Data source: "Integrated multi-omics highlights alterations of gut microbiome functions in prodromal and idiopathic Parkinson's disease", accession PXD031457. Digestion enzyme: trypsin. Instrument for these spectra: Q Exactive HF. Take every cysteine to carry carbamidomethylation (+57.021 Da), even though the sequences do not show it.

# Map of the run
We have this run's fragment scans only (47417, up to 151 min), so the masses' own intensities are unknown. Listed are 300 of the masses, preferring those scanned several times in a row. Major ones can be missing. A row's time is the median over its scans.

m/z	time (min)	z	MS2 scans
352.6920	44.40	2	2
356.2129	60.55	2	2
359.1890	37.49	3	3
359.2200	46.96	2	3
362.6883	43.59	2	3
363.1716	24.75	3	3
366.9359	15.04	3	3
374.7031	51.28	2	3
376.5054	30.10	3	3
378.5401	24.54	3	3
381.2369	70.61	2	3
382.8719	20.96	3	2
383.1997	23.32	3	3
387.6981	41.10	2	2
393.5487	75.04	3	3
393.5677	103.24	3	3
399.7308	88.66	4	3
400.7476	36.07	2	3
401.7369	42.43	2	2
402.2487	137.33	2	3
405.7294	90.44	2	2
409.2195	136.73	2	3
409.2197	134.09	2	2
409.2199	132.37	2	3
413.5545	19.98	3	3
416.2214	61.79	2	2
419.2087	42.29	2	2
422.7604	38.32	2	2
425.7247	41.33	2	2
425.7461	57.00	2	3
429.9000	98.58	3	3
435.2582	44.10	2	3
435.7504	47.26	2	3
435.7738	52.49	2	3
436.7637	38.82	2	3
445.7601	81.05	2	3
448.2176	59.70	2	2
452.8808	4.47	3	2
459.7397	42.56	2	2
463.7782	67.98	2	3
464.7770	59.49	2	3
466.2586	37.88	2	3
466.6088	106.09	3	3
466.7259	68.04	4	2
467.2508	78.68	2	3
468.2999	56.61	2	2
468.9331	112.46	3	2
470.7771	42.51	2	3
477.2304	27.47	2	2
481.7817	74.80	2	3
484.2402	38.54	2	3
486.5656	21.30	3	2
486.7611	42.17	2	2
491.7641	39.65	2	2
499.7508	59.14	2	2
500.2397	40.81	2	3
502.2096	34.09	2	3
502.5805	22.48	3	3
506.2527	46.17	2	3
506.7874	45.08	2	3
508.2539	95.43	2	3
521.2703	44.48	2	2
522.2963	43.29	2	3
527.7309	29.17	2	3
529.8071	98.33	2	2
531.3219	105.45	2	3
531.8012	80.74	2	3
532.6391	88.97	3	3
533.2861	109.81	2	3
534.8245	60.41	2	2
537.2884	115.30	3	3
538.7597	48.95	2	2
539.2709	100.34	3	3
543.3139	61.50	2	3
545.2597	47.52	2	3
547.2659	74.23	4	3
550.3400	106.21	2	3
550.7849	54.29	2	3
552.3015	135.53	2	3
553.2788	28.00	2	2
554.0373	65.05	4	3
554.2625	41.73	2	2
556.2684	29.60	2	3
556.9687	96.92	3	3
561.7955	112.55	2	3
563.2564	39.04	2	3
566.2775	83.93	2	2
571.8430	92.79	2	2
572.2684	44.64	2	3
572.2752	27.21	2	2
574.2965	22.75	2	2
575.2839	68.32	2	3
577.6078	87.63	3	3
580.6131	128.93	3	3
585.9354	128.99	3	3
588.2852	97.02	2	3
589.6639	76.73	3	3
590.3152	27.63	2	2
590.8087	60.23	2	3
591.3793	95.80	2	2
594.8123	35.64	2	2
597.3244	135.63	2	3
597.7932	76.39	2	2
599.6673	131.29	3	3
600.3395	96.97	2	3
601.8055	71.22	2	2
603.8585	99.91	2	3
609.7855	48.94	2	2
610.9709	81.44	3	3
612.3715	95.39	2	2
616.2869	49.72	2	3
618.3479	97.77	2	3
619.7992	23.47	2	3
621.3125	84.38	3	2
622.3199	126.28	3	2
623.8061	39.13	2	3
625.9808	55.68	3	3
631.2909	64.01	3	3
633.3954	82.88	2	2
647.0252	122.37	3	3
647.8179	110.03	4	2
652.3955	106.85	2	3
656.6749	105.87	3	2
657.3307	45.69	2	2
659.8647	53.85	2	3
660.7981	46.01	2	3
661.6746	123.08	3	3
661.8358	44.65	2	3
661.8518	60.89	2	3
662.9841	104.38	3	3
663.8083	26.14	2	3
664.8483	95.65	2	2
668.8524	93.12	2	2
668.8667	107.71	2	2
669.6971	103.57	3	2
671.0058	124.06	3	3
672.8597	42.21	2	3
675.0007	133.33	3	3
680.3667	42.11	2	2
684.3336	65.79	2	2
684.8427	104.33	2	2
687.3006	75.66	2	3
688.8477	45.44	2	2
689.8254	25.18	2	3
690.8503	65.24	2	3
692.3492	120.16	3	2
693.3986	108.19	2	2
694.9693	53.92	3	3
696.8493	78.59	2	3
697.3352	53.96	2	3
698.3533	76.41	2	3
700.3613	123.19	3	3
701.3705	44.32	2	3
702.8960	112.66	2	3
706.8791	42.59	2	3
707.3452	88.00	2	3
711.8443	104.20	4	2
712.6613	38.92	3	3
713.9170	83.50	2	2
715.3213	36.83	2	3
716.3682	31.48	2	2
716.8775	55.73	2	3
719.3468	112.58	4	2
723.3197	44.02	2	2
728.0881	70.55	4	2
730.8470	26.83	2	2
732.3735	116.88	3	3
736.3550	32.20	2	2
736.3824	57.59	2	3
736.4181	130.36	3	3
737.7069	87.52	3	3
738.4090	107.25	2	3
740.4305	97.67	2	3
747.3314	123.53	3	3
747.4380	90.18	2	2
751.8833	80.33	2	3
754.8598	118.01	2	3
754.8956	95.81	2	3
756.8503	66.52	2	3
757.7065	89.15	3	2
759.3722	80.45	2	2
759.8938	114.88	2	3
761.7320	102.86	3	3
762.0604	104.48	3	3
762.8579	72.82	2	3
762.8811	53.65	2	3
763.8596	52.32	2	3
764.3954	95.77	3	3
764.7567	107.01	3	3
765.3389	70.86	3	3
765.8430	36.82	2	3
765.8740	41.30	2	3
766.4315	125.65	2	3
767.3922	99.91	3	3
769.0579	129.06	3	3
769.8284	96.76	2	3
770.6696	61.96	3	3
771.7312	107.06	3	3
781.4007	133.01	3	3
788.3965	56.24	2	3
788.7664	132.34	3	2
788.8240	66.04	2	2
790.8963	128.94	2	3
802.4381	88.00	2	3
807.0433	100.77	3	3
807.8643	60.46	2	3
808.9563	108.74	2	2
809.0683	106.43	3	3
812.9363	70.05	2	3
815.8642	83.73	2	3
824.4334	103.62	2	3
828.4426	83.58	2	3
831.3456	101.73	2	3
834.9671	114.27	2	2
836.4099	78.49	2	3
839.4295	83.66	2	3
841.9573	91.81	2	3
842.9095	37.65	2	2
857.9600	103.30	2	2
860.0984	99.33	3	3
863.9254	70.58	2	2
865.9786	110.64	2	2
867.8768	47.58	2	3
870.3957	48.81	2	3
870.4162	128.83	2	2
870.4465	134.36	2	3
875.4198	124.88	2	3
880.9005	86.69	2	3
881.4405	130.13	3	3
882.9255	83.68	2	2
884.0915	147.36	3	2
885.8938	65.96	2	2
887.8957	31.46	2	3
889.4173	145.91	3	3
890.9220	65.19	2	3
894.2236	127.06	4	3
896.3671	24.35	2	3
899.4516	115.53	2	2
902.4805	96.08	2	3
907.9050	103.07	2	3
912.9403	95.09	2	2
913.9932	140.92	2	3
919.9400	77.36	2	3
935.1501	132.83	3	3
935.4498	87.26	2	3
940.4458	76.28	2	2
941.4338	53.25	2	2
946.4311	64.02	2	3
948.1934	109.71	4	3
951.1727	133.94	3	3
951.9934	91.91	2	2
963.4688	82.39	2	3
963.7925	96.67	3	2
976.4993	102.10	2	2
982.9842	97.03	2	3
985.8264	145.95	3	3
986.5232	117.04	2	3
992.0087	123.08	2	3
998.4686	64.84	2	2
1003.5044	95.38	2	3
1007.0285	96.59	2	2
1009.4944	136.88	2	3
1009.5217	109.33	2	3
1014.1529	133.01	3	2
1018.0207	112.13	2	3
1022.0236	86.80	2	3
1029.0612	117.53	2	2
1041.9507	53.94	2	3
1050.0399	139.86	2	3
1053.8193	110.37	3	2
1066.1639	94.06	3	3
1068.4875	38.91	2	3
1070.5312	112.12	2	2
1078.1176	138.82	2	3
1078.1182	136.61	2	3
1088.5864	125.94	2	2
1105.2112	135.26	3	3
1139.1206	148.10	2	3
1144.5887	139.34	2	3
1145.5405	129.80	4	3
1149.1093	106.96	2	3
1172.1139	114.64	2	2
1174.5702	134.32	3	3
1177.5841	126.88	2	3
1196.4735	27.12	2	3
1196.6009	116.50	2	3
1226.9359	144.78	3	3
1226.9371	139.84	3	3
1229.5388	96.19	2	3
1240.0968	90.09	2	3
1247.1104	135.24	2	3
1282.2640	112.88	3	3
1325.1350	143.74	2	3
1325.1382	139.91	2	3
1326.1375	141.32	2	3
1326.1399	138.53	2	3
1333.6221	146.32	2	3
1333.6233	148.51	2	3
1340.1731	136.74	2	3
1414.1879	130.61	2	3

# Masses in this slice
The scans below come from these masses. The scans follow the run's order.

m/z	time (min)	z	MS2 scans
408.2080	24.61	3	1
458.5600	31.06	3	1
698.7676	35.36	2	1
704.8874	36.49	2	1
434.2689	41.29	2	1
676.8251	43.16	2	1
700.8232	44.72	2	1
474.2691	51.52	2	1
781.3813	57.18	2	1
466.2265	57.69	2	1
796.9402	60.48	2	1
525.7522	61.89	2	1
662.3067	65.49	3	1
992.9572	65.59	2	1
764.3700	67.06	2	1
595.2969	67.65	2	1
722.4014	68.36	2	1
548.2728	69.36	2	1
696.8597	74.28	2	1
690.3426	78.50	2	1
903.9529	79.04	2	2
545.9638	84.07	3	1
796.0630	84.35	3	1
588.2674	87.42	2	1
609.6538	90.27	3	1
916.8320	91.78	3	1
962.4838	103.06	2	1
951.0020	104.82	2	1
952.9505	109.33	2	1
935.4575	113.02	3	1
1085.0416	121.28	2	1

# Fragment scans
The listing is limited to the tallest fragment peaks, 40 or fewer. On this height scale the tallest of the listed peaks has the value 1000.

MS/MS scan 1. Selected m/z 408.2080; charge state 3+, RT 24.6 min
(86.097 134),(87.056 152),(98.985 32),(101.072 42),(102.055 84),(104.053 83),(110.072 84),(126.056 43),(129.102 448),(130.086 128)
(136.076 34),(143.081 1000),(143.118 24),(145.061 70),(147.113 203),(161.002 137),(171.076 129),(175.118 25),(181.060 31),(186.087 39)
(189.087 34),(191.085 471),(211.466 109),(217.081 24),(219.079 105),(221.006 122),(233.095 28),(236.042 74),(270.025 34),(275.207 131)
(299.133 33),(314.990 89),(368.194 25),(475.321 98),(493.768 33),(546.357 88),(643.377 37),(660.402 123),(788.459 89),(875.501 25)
Annotated peaks: 147.113 y1 +K, 275.207 y2 +K, 475.321 y4 +SL, 546.357 y5 +A, 660.402 y6 +N, 788.459 y8 +GA, 875.501 y9 +S, 219.079 b2 +SM, 129.102 y1-H2O, 130.086 y1-NH3, 643.377 y6-NH3, 493.768 y10-H2O(2+), 191.085 a2, 86.097 imm. L/I, 87.056 imm. N, 102.055 imm. E, 104.053 imm. M
Sequence: SMESGANASLKK
Conf.: 0.99

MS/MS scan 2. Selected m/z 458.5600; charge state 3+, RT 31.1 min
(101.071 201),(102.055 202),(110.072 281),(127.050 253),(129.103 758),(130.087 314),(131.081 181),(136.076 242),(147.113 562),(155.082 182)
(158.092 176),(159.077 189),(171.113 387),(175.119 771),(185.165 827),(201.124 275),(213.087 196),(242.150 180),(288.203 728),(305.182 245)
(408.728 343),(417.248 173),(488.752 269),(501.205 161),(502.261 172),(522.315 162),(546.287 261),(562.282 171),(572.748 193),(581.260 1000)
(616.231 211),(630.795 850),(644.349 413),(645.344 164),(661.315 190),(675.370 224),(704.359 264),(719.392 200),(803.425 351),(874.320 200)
Annotated peaks: 175.119 y1 +R, 288.203 y2 +L, 417.248 y3 +E, 661.315 y5 +ED, 581.260 y9(2+), 630.795 y10(2+) +V, 158.092 y1-NH3, 572.748 y9-NH3(2+), 185.165 a2, 501.205 NRDD internal, 102.055 imm. E
Sequence: LVNRDDEDELR
Conf.: 0.98

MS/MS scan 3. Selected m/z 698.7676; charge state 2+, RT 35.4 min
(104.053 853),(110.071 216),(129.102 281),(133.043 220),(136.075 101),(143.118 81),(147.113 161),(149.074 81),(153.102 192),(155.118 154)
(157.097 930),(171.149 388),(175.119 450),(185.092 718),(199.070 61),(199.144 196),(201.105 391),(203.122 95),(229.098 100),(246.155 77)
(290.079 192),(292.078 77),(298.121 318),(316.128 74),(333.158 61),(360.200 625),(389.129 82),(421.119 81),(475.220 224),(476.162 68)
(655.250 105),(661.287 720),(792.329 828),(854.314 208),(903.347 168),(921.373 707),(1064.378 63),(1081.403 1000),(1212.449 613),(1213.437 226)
Annotated peaks: 175.119 y1 +R, 246.155 y2 +A, 360.200 y3 +N, 475.220 y4 +D, 661.287 y6 +GE, 792.329 y7 +M, 921.373 y8 +E, 1081.403 y9 +C, 1212.449 y10 +M, 655.250 y11(2+) +P, 185.092 b2 +SP, 476.162 b4 +MC, 1064.378 y9-NH3, 298.121 b3-H2O, 157.097 a2, 201.105 PM-CO internal, 229.098 PM internal, 290.079 CE internal, 292.078 MC internal, 389.129 PMC internal, 421.119 MCE internal, 104.053 imm. M, 133.043 imm. C(cam)
Sequence: SPMCEMGEDNAR
Conf.: 0.99

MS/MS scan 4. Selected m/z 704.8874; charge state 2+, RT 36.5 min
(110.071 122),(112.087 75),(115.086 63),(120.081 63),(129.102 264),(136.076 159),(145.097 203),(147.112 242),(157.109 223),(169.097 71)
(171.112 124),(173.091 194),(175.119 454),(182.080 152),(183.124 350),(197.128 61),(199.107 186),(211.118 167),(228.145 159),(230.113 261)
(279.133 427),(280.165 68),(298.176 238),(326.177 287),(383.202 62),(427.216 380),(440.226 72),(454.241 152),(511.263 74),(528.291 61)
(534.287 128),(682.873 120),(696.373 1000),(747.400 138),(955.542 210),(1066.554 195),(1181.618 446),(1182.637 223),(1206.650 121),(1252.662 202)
Annotated peaks: 175.119 y1 +R, 528.291 y6, 955.542 y11, 1181.618 y13 +PE, 1252.662 y14 +A, 228.145 b2 +RA, 454.241 b4 +PE, 511.263 b5 +G, 1066.554 b12, 157.109 y1-H2O, 326.177 y3-NH3, 383.202 y4-NH3, 440.226 y5-NH3, 534.287 y12-NH3(2+), 211.118 b2-NH3, 696.373 precursor-NH3(2+), 169.097 AP internal, 112.087 imm. R-NH3
Sequence: RAPEGTGVIAGGPAR
Conf.: 0.99

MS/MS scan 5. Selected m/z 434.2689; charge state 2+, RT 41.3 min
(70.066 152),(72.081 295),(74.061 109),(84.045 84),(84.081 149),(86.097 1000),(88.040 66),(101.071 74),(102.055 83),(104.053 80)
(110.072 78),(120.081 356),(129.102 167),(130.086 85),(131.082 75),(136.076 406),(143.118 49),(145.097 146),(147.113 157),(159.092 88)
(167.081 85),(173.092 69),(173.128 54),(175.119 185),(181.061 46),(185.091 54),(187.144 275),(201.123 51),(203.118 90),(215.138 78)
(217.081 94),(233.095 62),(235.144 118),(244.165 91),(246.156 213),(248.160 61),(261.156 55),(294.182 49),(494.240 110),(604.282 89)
Annotated peaks: 147.113 y1 +K, 244.165 y2 +P, 215.138 b2 +TL, 129.102 y1-H2O, 130.086 y1-NH3, 74.061 a1, 187.144 a2, 70.066 imm. P, 84.081 imm. K-NH3, 86.097 imm. L/I
Sequence: TLIGAPAPK
Conf.: 0.90

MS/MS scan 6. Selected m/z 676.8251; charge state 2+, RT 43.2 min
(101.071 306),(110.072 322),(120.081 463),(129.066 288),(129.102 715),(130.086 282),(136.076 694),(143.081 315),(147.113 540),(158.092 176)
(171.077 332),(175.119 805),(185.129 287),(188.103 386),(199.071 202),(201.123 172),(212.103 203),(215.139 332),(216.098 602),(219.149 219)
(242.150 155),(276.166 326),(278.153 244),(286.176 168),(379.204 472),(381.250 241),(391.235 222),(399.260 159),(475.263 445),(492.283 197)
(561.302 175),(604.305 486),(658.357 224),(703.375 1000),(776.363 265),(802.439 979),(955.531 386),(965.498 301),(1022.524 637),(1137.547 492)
Annotated peaks: 175.119 y1 +R, 475.263 y5, 604.305 y6 +E, 703.375 y7 +V, 802.439 y8 +V, 965.498 y9 +Y, 1022.524 y10 +G, 1137.547 y11 +D, 216.098 b2 +NT, 158.092 y1-NH3, 199.071 b2-NH3, 188.103 a2, 136.076 imm. Y
Sequence: NTDGYVVESGGVR
Conf.: 0.99

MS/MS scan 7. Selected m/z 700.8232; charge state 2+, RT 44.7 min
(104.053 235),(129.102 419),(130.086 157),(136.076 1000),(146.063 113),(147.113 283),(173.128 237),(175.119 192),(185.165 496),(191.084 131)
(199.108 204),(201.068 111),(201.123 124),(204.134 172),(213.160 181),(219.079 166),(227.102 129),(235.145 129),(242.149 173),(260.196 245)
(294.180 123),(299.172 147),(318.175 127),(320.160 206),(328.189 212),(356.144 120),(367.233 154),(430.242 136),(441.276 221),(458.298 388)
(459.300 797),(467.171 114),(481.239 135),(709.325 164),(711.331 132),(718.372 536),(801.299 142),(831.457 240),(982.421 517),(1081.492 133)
Annotated peaks: nothing assigned
Sequence: unassigned

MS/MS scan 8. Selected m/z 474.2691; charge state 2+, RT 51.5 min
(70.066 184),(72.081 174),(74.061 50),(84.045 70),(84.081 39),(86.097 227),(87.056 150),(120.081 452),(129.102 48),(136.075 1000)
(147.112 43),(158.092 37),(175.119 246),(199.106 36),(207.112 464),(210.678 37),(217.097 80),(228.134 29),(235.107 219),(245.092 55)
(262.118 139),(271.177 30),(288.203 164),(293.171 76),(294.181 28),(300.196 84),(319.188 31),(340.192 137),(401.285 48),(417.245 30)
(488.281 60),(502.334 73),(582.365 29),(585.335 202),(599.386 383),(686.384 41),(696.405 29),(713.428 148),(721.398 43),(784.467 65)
Annotated peaks: 175.119 y1 +R, 288.203 y2 +L, 401.285 y3 +L, 502.334 y4 +T, 599.386 y5 +P, 300.196 y5(2+), 713.428 y6 +N, 784.467 y7 +A, 235.107 b2 +YA, 158.092 y1-NH3, 271.177 y2-NH3, 582.365 y5-NH3, 696.405 y6-NH3, 217.097 b2-H2O, 207.112 a2, 199.106 PT internal, 70.066 imm. P, 74.061 imm. T, 86.097 imm. L/I, 87.056 imm. N, 136.075 imm. Y
Sequence: YANPTLLR
Conf.: 0.99
Probably mixed in: FNTPAELR [z=2] - 262.118 b2, 417.245 y3, 488.281 y4, 585.335 y5, 686.384 y6

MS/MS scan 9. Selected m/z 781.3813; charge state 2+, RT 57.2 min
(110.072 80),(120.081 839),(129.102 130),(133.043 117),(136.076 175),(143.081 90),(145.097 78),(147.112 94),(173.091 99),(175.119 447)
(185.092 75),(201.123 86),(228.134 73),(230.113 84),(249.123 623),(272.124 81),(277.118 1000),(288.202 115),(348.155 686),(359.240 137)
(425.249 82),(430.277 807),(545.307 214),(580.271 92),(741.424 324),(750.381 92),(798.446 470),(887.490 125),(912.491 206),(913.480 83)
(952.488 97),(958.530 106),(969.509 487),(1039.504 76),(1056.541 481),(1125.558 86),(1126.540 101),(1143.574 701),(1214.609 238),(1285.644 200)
Annotated peaks: 175.119 y1 +R, 288.202 y2 +I, 359.240 y3 +A, 430.277 y4 +A, 545.307 y5 +D, 741.424 y7 +PV, 798.446 y8 +G, 912.491 y9 +N, 969.509 y10 +G, 1056.541 y11 +S, 1143.574 y12 +S, 1214.609 y13 +A, 1285.644 y14 +A, 277.118 b2 +FE, 348.155 b3 +A, 952.488 y10-NH3, 1125.558 y12-H2O, 1126.540 y12-NH3, 249.123 a2, 143.081 AA internal, 230.113 AAS internal, 272.124 EAA internal, 120.081 imm. F
Sequence: FEAASSGNGPVDAAIR
Conf.: 0.99

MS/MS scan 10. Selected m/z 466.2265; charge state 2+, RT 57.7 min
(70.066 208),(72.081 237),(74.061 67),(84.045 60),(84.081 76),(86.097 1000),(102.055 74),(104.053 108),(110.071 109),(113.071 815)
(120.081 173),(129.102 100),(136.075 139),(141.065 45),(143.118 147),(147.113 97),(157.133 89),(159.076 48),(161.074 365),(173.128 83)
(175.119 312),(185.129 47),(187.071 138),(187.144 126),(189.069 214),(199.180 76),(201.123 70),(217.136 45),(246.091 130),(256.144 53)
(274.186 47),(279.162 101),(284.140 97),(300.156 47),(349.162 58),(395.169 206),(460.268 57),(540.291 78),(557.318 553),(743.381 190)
Annotated peaks: 175.119 y1 +R, 274.186 y2 +V, 460.268 y3 +W, 557.318 y4 +P, 279.162 y4(2+), 743.381 y6 +GE, 189.069 b2 +GM, 246.091 b3 +G, 540.291 y4-NH3, 161.074 a2, 70.066 imm. P, 72.081 imm. V, 84.045 imm. E-H2O, 102.055 imm. E, 104.053 imm. M
Sequence: GMGEPWVR
Conf.: 0.99

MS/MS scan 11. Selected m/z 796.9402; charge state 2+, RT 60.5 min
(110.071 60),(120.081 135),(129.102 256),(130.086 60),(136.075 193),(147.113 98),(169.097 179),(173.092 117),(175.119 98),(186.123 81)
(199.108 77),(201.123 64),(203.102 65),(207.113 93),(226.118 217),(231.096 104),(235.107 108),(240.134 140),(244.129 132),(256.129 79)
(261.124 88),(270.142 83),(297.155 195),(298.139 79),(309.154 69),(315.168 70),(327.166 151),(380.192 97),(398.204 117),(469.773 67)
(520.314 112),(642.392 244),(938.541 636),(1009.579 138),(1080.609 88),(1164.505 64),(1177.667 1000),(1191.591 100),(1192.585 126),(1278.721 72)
Annotated peaks: 175.119 y1 +R, 642.392 y6, 938.541 y9 +PAQ, 469.773 y9(2+), 1009.579 y10 +A, 1080.609 y11 +A, 1177.667 y12 +P, 1278.721 y13 +T, 244.129 b3 +AAT, 315.168 b4 +A, 226.118 b3-H2O, 297.155 b4-H2O, 398.204 b5-H2O, 169.097 PA internal, 173.092 AT internal, 199.108 TP internal, 201.123 LS internal, 240.134 PAA internal, 270.142 ATP internal
Sequence: AATATPAAPAQPGLLSR
Conf.: 0.99

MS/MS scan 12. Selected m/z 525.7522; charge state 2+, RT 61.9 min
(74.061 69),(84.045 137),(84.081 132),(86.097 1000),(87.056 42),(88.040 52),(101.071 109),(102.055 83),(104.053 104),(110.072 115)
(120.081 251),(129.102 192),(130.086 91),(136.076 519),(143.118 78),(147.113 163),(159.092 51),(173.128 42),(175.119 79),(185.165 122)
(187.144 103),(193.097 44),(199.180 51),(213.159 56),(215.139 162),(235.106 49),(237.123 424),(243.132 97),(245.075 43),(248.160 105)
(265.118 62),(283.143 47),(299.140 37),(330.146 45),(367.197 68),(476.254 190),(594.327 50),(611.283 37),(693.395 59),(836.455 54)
Annotated peaks: 147.113 y1 +K, 248.160 y2 +T, 476.254 y4 +PM, 265.118 b2 +TY, 129.102 y1-H2O, 130.086 y1-NH3, 74.061 a1, 237.123 a2, 330.146 PMT internal, 84.081 imm. K-NH3, 104.053 imm. M, 120.081 imm. F, 136.076 imm. Y
Sequence: TYFYPMTK
Conf.: 0.95

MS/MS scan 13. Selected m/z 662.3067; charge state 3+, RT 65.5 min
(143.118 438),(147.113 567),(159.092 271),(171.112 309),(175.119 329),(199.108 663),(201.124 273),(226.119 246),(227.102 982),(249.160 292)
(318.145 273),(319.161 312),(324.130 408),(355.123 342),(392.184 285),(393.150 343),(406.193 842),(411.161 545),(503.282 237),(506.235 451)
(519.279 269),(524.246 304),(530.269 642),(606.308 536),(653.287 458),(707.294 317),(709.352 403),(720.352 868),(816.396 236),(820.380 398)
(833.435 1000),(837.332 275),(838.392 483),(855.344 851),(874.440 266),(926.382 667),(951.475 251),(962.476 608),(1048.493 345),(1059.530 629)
Annotated peaks: 147.113 y1 +K, 319.161 y3 +GD, 406.193 y4 +S, 519.279 y5 +L, 606.308 y6 +S, 720.352 y7 +N, 833.435 y8 +L, 962.476 y9 +E, 1059.530 y10 +P, 530.269 y10(2+), 324.130 b3 +ADH, 411.161 b4 +S, 524.246 b5 +I, 653.287 b6 +E, 855.344 b8 +SD, 926.382 b9 +A, 393.150 b4-H2O, 506.235 b5-H2O, 318.145 b6-H2O(2+), 837.332 b8-H2O, 199.108 PE-CO internal, 201.124 SI internal, 227.102 PE internal
Sequence: ADHSIESDAPELNSLSGDK
Conf.: 0.99

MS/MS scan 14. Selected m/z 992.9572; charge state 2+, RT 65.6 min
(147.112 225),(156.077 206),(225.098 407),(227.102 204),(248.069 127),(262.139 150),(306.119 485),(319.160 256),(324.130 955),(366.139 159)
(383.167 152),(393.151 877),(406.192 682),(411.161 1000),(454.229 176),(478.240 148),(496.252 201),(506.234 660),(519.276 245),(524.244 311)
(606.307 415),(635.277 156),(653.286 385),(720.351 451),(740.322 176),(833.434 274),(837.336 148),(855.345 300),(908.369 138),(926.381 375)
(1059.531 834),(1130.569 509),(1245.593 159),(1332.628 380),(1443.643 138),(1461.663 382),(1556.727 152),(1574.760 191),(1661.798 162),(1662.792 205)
The same neutral mass as scan 13, at another charge and at about the same time. Shared peaks include that scan's y1, y3, y4, y5, y6, y7, y8 and y10.
Annotated peaks: 147.112 y1 +K, 262.139 y2 +D, 319.160 y3 +G, 406.192 y4 +S, 519.276 y5 +L, 606.307 y6 +S, 720.351 y7 +N, 833.434 y8 +L, 1059.531 y10 +PE, 1130.569 y11 +A, 1245.593 y12 +D, 1332.628 y13 +S, 1461.663 y14 +E, 1574.760 y15 +I, 324.130 b3 +ADH, 411.161 b4 +S, 524.244 b5 +I, 653.286 b6 +E, 740.322 b7 +S, 855.345 b8 +D, 926.381 b9 +A, 1443.643 y14-H2O, 1556.727 y15-H2O, 306.119 b3-H2O, 393.151 b4-H2O, 506.234 b5-H2O, 635.277 b6-H2O, 837.336 b8-H2O, 908.369 b9-H2O, 383.167 a4, 496.252 a5, 225.098 HS internal, 227.102 PE internal, 454.229 PELN internal
Sequence: ADHSIESDAPELNSLSGDK
Conf.: 0.99

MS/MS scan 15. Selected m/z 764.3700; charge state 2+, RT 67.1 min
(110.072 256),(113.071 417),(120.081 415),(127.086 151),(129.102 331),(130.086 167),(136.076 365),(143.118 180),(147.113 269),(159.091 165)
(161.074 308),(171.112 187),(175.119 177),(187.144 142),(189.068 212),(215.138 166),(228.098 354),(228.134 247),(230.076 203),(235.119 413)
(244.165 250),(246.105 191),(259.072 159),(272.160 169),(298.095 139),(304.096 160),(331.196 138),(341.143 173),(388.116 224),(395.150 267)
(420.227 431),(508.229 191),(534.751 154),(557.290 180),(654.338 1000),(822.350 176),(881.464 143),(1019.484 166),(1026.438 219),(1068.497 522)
Annotated peaks: 147.113 y1 +K, 244.165 y2 +P, 1068.497 y10, 534.751 y10(2+), 246.105 b3 +TSG, 557.290 b6 +LTP, 129.102 y1-H2O, 130.086 y1-NH3, 228.098 b3-H2O, 272.160 GLT internal, 341.143 PGAD internal, 120.081 imm. F, 136.076 imm. Y
Sequence: TSGLTPGADFSSYPK
Conf.: 0.90

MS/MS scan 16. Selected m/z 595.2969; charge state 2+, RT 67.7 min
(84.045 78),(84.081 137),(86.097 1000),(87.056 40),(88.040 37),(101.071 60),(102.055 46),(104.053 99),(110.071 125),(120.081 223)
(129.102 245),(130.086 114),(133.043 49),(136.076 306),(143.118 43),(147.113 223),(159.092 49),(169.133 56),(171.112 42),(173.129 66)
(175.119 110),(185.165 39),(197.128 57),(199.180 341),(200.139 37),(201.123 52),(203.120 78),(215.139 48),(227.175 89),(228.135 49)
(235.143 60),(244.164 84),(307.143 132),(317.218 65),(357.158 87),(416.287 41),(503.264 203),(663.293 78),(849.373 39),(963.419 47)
Annotated peaks: 147.113 y1 +K, 307.143 y2 +C, 503.264 y4 +PV, 663.293 y5 +C, 849.373 y6 +W, 963.419 y7 +N, 227.175 b2 +II, 129.102 y1-H2O, 130.086 y1-NH3, 199.180 a2, 169.133 PV-CO internal, 197.128 PV internal, 200.139 IN-CO internal, 228.135 IN internal, 357.158 CPV internal, 84.081 imm. K-NH3, 86.097 imm. L/I, 87.056 imm. N, 133.043 imm. C(cam), 159.092 imm. W
Sequence: IINWCPVCK
Conf.: 0.99

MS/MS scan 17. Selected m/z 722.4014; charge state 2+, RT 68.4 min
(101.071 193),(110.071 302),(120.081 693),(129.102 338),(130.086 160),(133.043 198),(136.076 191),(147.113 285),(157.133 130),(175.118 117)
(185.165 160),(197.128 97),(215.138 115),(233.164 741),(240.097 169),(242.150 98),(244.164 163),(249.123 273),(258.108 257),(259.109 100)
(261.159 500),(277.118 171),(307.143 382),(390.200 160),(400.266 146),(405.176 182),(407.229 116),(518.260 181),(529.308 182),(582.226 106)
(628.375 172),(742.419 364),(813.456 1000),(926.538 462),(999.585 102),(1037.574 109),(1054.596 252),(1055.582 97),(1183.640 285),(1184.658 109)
Annotated peaks: 147.113 y1 +K, 244.164 y2 +P, 400.266 y3 +R, 529.308 y4 +E, 628.375 y5 +V, 742.419 y6 +N, 813.456 y7 +A, 407.229 y7(2+), 926.538 y8 +I, 1054.596 y9 +Q, 1183.640 y10 +E, 261.159 b2 +LF, 390.200 b3 +E, 518.260 b4 +Q, 129.102 y1-H2O, 130.086 y1-NH3, 1037.574 y9-NH3, 233.164 a2, 240.097 EQ-H2O internal, 242.150 QI internal, 249.123 FE-CO internal, 258.108 EQ internal, 259.109 FE-H2O internal, 277.118 FE internal, 405.176 FEQ internal, 101.071 imm. Q, 120.081 imm. F
Sequence: LFEQIANVERPK
Conf.: 0.99

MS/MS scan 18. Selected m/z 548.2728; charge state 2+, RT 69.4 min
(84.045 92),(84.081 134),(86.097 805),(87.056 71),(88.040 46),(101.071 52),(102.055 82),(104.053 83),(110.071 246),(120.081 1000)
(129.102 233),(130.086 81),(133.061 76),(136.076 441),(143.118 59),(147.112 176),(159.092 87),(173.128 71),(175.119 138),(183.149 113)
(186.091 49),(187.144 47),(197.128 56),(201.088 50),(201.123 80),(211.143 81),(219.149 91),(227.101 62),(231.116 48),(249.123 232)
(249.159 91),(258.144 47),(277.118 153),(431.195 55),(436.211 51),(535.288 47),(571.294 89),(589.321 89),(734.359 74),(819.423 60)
Annotated peaks: 147.112 y1 +K, 589.321 y5, 819.423 y7 +MV, 277.118 b2 +FE, 129.102 y1-H2O, 130.086 y1-NH3, 258.144 y2-H2O, 249.123 a2, 201.088 AE internal, 231.116 MV internal, 431.195 EMVA internal, 84.045 imm. E-H2O, 84.081 imm. K-NH3, 86.097 imm. L/I, 102.055 imm. E, 104.053 imm. M, 120.081 imm. F
Sequence: FEMVAEIEK
Conf.: 0.90

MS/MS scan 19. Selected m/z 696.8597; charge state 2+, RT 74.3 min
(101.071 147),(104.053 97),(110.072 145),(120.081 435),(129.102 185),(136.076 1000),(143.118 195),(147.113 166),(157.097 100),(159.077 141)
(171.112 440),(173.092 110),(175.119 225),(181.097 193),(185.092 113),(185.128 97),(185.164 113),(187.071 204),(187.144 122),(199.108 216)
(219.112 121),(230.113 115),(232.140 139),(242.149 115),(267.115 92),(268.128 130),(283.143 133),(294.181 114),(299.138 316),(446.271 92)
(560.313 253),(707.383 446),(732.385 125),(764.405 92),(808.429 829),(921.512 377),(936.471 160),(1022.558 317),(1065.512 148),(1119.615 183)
Annotated peaks: 175.119 y1 +R, 232.140 y2 +G, 446.271 y4 +TI, 560.313 y5 +N, 707.383 y6 +F, 808.429 y7 +T, 921.512 y8 +L, 1022.558 y9 +T, 1119.615 y10 +P, 187.071 b2 +AD, 159.077 a2, 143.118 IG-CO internal, 157.097 SP-CO internal, 171.112 IG internal, 181.097 PT-H2O internal, 185.092 SP internal, 199.108 PT internal, 120.081 imm. F
Sequence: ADSPTLTFNTIGR
Conf.: 0.99

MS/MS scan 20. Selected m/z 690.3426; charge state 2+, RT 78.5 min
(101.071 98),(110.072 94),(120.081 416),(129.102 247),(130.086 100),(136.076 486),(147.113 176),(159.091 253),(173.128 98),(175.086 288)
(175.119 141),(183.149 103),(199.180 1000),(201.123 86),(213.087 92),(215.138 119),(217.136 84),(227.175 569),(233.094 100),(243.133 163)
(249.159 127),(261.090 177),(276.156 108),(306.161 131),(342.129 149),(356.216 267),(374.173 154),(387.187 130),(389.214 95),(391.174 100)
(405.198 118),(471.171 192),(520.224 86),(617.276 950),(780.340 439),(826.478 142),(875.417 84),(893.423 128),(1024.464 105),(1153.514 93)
Annotated peaks: 147.113 y1 +K, 276.156 y2 +E, 405.198 y3 +E, 520.224 y4 +D, 617.276 y5 +P, 780.340 y6 +Y, 893.423 y7 +I, 1024.464 y8 +M, 1153.514 y9 +E, 227.175 b2 +LL, 356.216 b3 +E, 129.102 y1-H2O, 130.086 y1-NH3, 387.187 y3-H2O, 875.417 y7-H2O, 199.180 a2, 213.087 PD internal, 215.138 LE-CO internal, 233.094 EM-CO internal, 243.133 LE internal, 261.090 EM internal, 342.129 PDE internal, 374.173 LEM internal, 471.171 PDEE internal, 136.076 imm. Y
Sequence: LLEMIYPDEEK
Conf.: 0.99

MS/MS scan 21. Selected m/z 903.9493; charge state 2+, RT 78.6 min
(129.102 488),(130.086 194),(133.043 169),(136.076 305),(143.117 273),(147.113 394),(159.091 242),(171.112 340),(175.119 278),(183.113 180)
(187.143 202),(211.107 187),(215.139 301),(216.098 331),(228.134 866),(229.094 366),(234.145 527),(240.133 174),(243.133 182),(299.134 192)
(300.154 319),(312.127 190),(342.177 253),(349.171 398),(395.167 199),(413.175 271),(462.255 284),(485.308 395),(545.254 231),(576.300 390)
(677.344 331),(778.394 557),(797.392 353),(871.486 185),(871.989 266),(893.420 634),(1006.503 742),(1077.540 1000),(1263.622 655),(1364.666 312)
Annotated peaks: 147.113 y1 +K, 234.145 y2 +S, 349.171 y3 +D, 462.255 y4 +L, 576.300 y5 +N, 677.344 y6 +T, 778.394 y7 +T, 893.420 y8 +D, 1006.503 y9 +L, 1077.540 y10 +A, 1263.622 y11 +W, 1364.666 y12 +T, 228.134 b2 +IN, 342.177 b3 +N, 129.102 y1-H2O, 130.086 y1-NH3, 211.107 b2-NH3, 216.098 NT internal, 229.094 NN internal, 300.154 ALD internal, 159.091 imm. W
Sequence: INNTTWALDTTNLDSK
Conf.: 0.99

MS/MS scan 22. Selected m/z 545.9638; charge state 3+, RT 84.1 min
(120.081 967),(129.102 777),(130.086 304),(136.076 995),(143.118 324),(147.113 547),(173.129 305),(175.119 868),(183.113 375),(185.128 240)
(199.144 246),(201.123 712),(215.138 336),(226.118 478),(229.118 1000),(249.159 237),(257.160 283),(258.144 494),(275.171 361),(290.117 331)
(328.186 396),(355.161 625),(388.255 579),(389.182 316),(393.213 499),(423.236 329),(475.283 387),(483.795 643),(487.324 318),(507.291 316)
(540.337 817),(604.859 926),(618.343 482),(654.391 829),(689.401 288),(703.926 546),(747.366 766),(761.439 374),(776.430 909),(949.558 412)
Annotated peaks: 147.113 y1 +K, 275.171 y2 +Q, 388.255 y3 +L, 487.324 y4 +V, 689.401 y6 +AM, 776.430 y7 +S, 393.213 b3 +KYT, 747.366 b6 +PQE, 129.102 y1-H2O, 130.086 y1-NH3, 257.160 y2-H2O, 258.144 y2-NH3, 290.117 SAM internal, 355.161 PQE internal, 389.182 SAMV internal, 136.076 imm. Y
Sequence: KYTPQEISAMVLQK
Conf.: 0.99

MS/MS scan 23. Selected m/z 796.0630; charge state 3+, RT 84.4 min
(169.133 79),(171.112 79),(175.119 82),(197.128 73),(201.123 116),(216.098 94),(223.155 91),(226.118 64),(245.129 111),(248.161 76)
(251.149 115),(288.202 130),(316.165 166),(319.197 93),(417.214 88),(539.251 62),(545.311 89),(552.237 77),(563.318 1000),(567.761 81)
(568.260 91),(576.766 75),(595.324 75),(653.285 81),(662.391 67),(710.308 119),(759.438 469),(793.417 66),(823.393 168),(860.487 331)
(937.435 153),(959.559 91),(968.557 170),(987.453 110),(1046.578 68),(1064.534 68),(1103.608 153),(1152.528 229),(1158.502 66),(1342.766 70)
Annotated peaks: 248.161 y2 +TK, 319.197 y3 +A, 563.318 y5 +PF, 662.391 y6 +V, 759.438 y7 +P, 860.487 y8 +T, 959.559 y9 +V, 1046.578 y10 +S, 1103.608 y11 +G, 171.112 b2 +IG, 552.237 b5 +EHD, 653.285 b6 +T, 710.308 b7 +G, 823.393 b8 +L, 937.435 b9 +N, 1152.528 b12 +TGG, 576.766 b12(2+), 545.311 y5-H2O, 539.251 b11-H2O(2+), 567.761 b12-H2O(2+), 169.133 PV-CO internal, 197.128 PV internal, 201.123 VT internal, 216.098 NT internal, 245.129 PF internal, 316.165 PFA internal, 417.214 PFAT internal, 568.260 b12-H2O(2+) iso1
Sequence: IGEHDTGLNTGGMGSVTPVPFATK
Conf.: 0.99

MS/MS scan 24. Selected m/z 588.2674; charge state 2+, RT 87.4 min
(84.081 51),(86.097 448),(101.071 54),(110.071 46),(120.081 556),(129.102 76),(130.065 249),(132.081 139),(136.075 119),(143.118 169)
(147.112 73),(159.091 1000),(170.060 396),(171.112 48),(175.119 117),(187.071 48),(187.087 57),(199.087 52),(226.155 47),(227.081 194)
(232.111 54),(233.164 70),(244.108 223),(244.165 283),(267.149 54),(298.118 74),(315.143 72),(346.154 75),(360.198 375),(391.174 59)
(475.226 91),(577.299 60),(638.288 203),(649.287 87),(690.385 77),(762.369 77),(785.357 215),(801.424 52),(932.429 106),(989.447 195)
Annotated peaks: 175.119 y1 +R, 360.198 y3 +QG, 475.226 y4 +D, 638.288 y5 +Y, 785.357 y6 +F, 932.429 y7 +F, 989.447 y8 +G, 244.108 b2 +WG, 391.174 b3 +F, 101.071 imm. Q, 120.081 imm. F, 136.075 imm. Y, 159.091 imm. W
Sequence: WGFFYDQGR
Conf.: 0.99

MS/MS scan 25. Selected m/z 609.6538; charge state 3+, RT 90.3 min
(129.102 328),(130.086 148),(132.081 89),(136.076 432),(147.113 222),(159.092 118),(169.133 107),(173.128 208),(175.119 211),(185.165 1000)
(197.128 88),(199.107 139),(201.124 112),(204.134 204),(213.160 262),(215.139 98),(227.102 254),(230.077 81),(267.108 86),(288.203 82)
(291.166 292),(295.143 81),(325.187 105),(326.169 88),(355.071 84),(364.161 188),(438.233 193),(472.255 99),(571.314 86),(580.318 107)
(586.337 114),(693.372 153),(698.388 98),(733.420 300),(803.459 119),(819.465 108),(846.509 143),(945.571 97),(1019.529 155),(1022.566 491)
Annotated peaks: 175.119 y1 +R, 733.420 y6, 846.509 y7 +I, 945.571 y8 +V, 586.337 y10(2+) +PE, 136.076 imm. Y
Sequence: QNFYTPEVITESLKR at M+2
Conf.: 0.40
Other contenders: QN(deam)FYTPEVITESLKR at M+1, probability 0.25; anything else, probability 0.35
Either deamidation, or the instrument picked a heavier isotope.

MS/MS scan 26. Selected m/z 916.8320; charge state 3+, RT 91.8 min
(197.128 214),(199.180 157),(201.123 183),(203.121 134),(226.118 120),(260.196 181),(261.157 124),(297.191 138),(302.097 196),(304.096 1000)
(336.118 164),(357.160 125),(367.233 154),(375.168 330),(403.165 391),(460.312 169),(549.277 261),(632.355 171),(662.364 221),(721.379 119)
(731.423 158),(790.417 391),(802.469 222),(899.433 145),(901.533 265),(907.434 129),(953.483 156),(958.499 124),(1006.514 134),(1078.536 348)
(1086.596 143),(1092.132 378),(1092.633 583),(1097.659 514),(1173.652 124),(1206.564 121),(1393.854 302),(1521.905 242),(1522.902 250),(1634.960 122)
Annotated peaks: 260.196 y2 +LK, 460.312 y4 +TV, 632.355 y6 +GD, 731.423 y7 +V, 802.469 y8 +A, 901.533 y9 +V, 1097.659 y11 +PV, 1393.854 y14 +PAK, 1521.905 y16 +GA, 1634.960 y17 +I, 1092.132 y22(2+), 1173.652 y23(2+) +Y, 304.096 b3 +GDM, 403.165 b4 +V, 375.168 a4, 197.128 PV internal, 201.123 TV internal, 226.118 GAP internal, 297.191 PAK internal, 367.233 PVVA internal, 549.277 PVSQH internal, 662.364 PVSQHI internal, 1092.633 y22(2+) iso1, 1522.902 y16 iso1
Sequence: GDMVYPVSQHIGAPAKPVVAVGDTVLK
Conf.: 0.99

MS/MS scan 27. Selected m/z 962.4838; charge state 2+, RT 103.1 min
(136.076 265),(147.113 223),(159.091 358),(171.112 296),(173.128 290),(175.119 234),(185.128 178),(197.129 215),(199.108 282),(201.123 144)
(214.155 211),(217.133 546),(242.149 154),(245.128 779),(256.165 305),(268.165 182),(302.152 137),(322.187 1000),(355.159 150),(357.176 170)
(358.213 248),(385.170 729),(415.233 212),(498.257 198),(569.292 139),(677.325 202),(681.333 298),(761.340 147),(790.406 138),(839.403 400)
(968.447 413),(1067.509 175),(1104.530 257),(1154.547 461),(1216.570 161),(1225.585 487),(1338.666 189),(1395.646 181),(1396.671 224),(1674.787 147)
Annotated peaks: 147.113 y1 +K, 677.325 y6, 790.406 y7 +L, 1104.530 y10 +GQE, 1395.646 y12 +YQ, 171.112 b2 +GL, 268.165 b3 +P, 415.233 b4 +F, 136.076 imm. Y
Sequence: GLPFIYQGQELGMENVK at M+1
Conf.: 0.85
Other contenders: anything else, probability 0.15

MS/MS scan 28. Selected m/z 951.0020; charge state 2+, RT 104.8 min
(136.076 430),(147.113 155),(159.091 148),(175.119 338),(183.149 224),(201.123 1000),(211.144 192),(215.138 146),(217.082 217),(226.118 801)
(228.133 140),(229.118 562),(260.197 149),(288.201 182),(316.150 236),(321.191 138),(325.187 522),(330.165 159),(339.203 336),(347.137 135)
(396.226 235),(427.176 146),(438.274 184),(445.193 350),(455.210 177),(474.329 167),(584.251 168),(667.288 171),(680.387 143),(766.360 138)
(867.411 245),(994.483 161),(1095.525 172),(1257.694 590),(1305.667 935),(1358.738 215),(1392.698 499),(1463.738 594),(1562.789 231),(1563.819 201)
Annotated peaks: 175.119 y1 +R, 288.201 y2 +I, 994.483 y8, 1095.525 y9 +T, 1305.667 y11 +PL, 1392.698 y12 +S, 1463.738 y13 +A, 211.144 b2 +LP, 339.203 b3 +Q, 438.274 b4 +V, 321.191 b3-H2O, 183.149 a2, 325.187 PQV internal, 396.226 PQVA internal
Sequence: LPQVASPLTFATEEEIR
Conf.: 0.99

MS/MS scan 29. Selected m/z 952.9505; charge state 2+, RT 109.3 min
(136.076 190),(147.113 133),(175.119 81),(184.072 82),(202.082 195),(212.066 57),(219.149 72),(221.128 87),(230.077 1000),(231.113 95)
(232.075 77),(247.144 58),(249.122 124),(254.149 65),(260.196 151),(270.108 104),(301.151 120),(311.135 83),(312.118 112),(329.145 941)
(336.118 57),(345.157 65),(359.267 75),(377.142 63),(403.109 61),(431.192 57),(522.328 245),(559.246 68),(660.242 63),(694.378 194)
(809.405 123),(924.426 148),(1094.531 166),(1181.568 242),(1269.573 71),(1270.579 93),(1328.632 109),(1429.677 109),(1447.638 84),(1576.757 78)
Annotated peaks: 147.113 y1 +K, 260.196 y2 +L, 359.267 y3 +V, 522.328 y4 +Y, 694.378 y6 +GD, 809.405 y7 +D, 924.426 y8 +D, 1094.531 y10 +GL, 1181.568 y11 +S, 1328.632 y12 +F, 1429.677 y13 +T, 1576.757 y14 +F, 230.077 b2 +ND, 329.145 b3 +V, 212.066 b2-H2O, 311.135 b3-H2O, 312.118 b3-NH3, 559.246 b5-H2O, 202.082 a2, 301.151 a3, 219.149 VF-CO internal, 221.128 FT-CO internal, 231.113 FT-H2O internal, 247.144 VF internal, 249.122 FT internal, 336.118 GDY internal, 403.109 DDGD internal, 136.076 imm. Y
Sequence: NDVFTFSGLDDGDYVLK
Conf.: 0.99

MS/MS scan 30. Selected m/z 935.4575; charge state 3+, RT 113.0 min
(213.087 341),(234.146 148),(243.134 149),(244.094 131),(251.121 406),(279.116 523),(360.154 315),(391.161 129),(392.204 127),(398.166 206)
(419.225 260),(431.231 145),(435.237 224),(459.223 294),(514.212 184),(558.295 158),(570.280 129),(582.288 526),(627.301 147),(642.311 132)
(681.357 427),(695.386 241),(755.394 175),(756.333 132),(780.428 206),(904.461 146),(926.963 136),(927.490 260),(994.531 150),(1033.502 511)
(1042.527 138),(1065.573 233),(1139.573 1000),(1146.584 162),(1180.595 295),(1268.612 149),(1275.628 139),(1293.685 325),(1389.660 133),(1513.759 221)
Annotated peaks: 234.146 y2 +SK, 419.225 y4 +NA, 582.288 y5 +Y, 681.357 y6 +V, 780.428 y7 +V, 927.490 y8 +F, 1042.527 y9 +D, 1139.573 y10 +P, 1268.612 y11 +E, 279.116 b2 +MF, 392.204 b3 +I, 904.461 b8, 1033.502 b9 +E, 1146.584 b10 +L, 1275.628 b11 +E, 1389.660 b12 +N, 251.121 a2, 213.087 PD internal, 243.134 EL internal, 244.094 EN internal, 360.154 PDF internal, 391.161 ENF internal, 459.223 PDFV internal, 514.212 PSAEE internal, 558.295 PDFVV internal, 627.301 PSAEEL internal
Sequence: MFIKPSAEELENFEPDFVVYNASK
Conf.: 0.99

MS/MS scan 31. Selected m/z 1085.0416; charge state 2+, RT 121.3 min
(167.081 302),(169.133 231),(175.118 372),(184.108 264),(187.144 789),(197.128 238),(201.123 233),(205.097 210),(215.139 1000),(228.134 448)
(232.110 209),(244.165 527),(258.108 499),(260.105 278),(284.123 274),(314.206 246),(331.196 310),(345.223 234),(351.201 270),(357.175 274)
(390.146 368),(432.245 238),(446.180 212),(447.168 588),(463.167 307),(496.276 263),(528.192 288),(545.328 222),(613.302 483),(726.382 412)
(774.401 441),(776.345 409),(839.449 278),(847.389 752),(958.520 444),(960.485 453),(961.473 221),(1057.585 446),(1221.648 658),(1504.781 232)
Annotated peaks: 351.201 y3 +GFK, 613.302 y5 +FD, 726.382 y6 +I, 1221.648 y11, 215.139 b2 +TL, 314.206 b3 +V, 197.128 b2-H2O, 187.144 a2, 284.123 DPA internal, 357.175 VQE internal, 496.276 PADVI internal
Sequence: TLVQEFDDPADVIIFDGFK
Conf.: 0.90

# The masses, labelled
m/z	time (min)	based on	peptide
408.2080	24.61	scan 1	SMESGANASLKK
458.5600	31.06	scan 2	LVNRDDEDELR
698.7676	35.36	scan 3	SPMCEMGEDNAR
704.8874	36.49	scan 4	RAPEGTGVIAGGPAR
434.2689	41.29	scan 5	TLIGAPAPK
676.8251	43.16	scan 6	NTDGYVVESGGVR
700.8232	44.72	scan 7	unknown
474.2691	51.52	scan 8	YANPTLLR
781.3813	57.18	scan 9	FEAASSGNGPVDAAIR
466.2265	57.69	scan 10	GMGEPWVR
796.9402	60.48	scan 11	AATATPAAPAQPGLLSR
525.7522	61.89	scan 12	TYFYPMTK
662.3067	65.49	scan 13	ADHSIESDAPELNSLSGDK
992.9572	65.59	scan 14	ADHSIESDAPELNSLSGDK
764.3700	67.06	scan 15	TSGLTPGADFSSYPK
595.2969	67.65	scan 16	IINWCPVCK
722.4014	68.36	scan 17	LFEQIANVERPK
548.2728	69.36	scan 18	FEMVAEIEK
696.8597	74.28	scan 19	ADSPTLTFNTIGR
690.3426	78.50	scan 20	LLEMIYPDEEK
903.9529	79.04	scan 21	INNTTWALDTTNLDSK
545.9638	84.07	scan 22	KYTPQEISAMVLQK
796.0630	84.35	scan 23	IGEHDTGLNTGGMGSVTPVPFATK
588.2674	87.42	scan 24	WGFFYDQGR
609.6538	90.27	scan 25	QNFYTPEVITESLKR at M+2 (only a guess)
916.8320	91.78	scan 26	GDMVYPVSQHIGAPAKPVVAVGDTVLK
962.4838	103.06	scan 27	GLPFIYQGQELGMENVK at M+1
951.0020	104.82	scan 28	LPQVASPLTFATEEEIR
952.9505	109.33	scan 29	NDVFTFSGLDDGDYVLK
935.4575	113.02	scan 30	MFIKPSAEELENFEPDFVVYNASK
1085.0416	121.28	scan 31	TLVQEFDDPADVIIFDGFK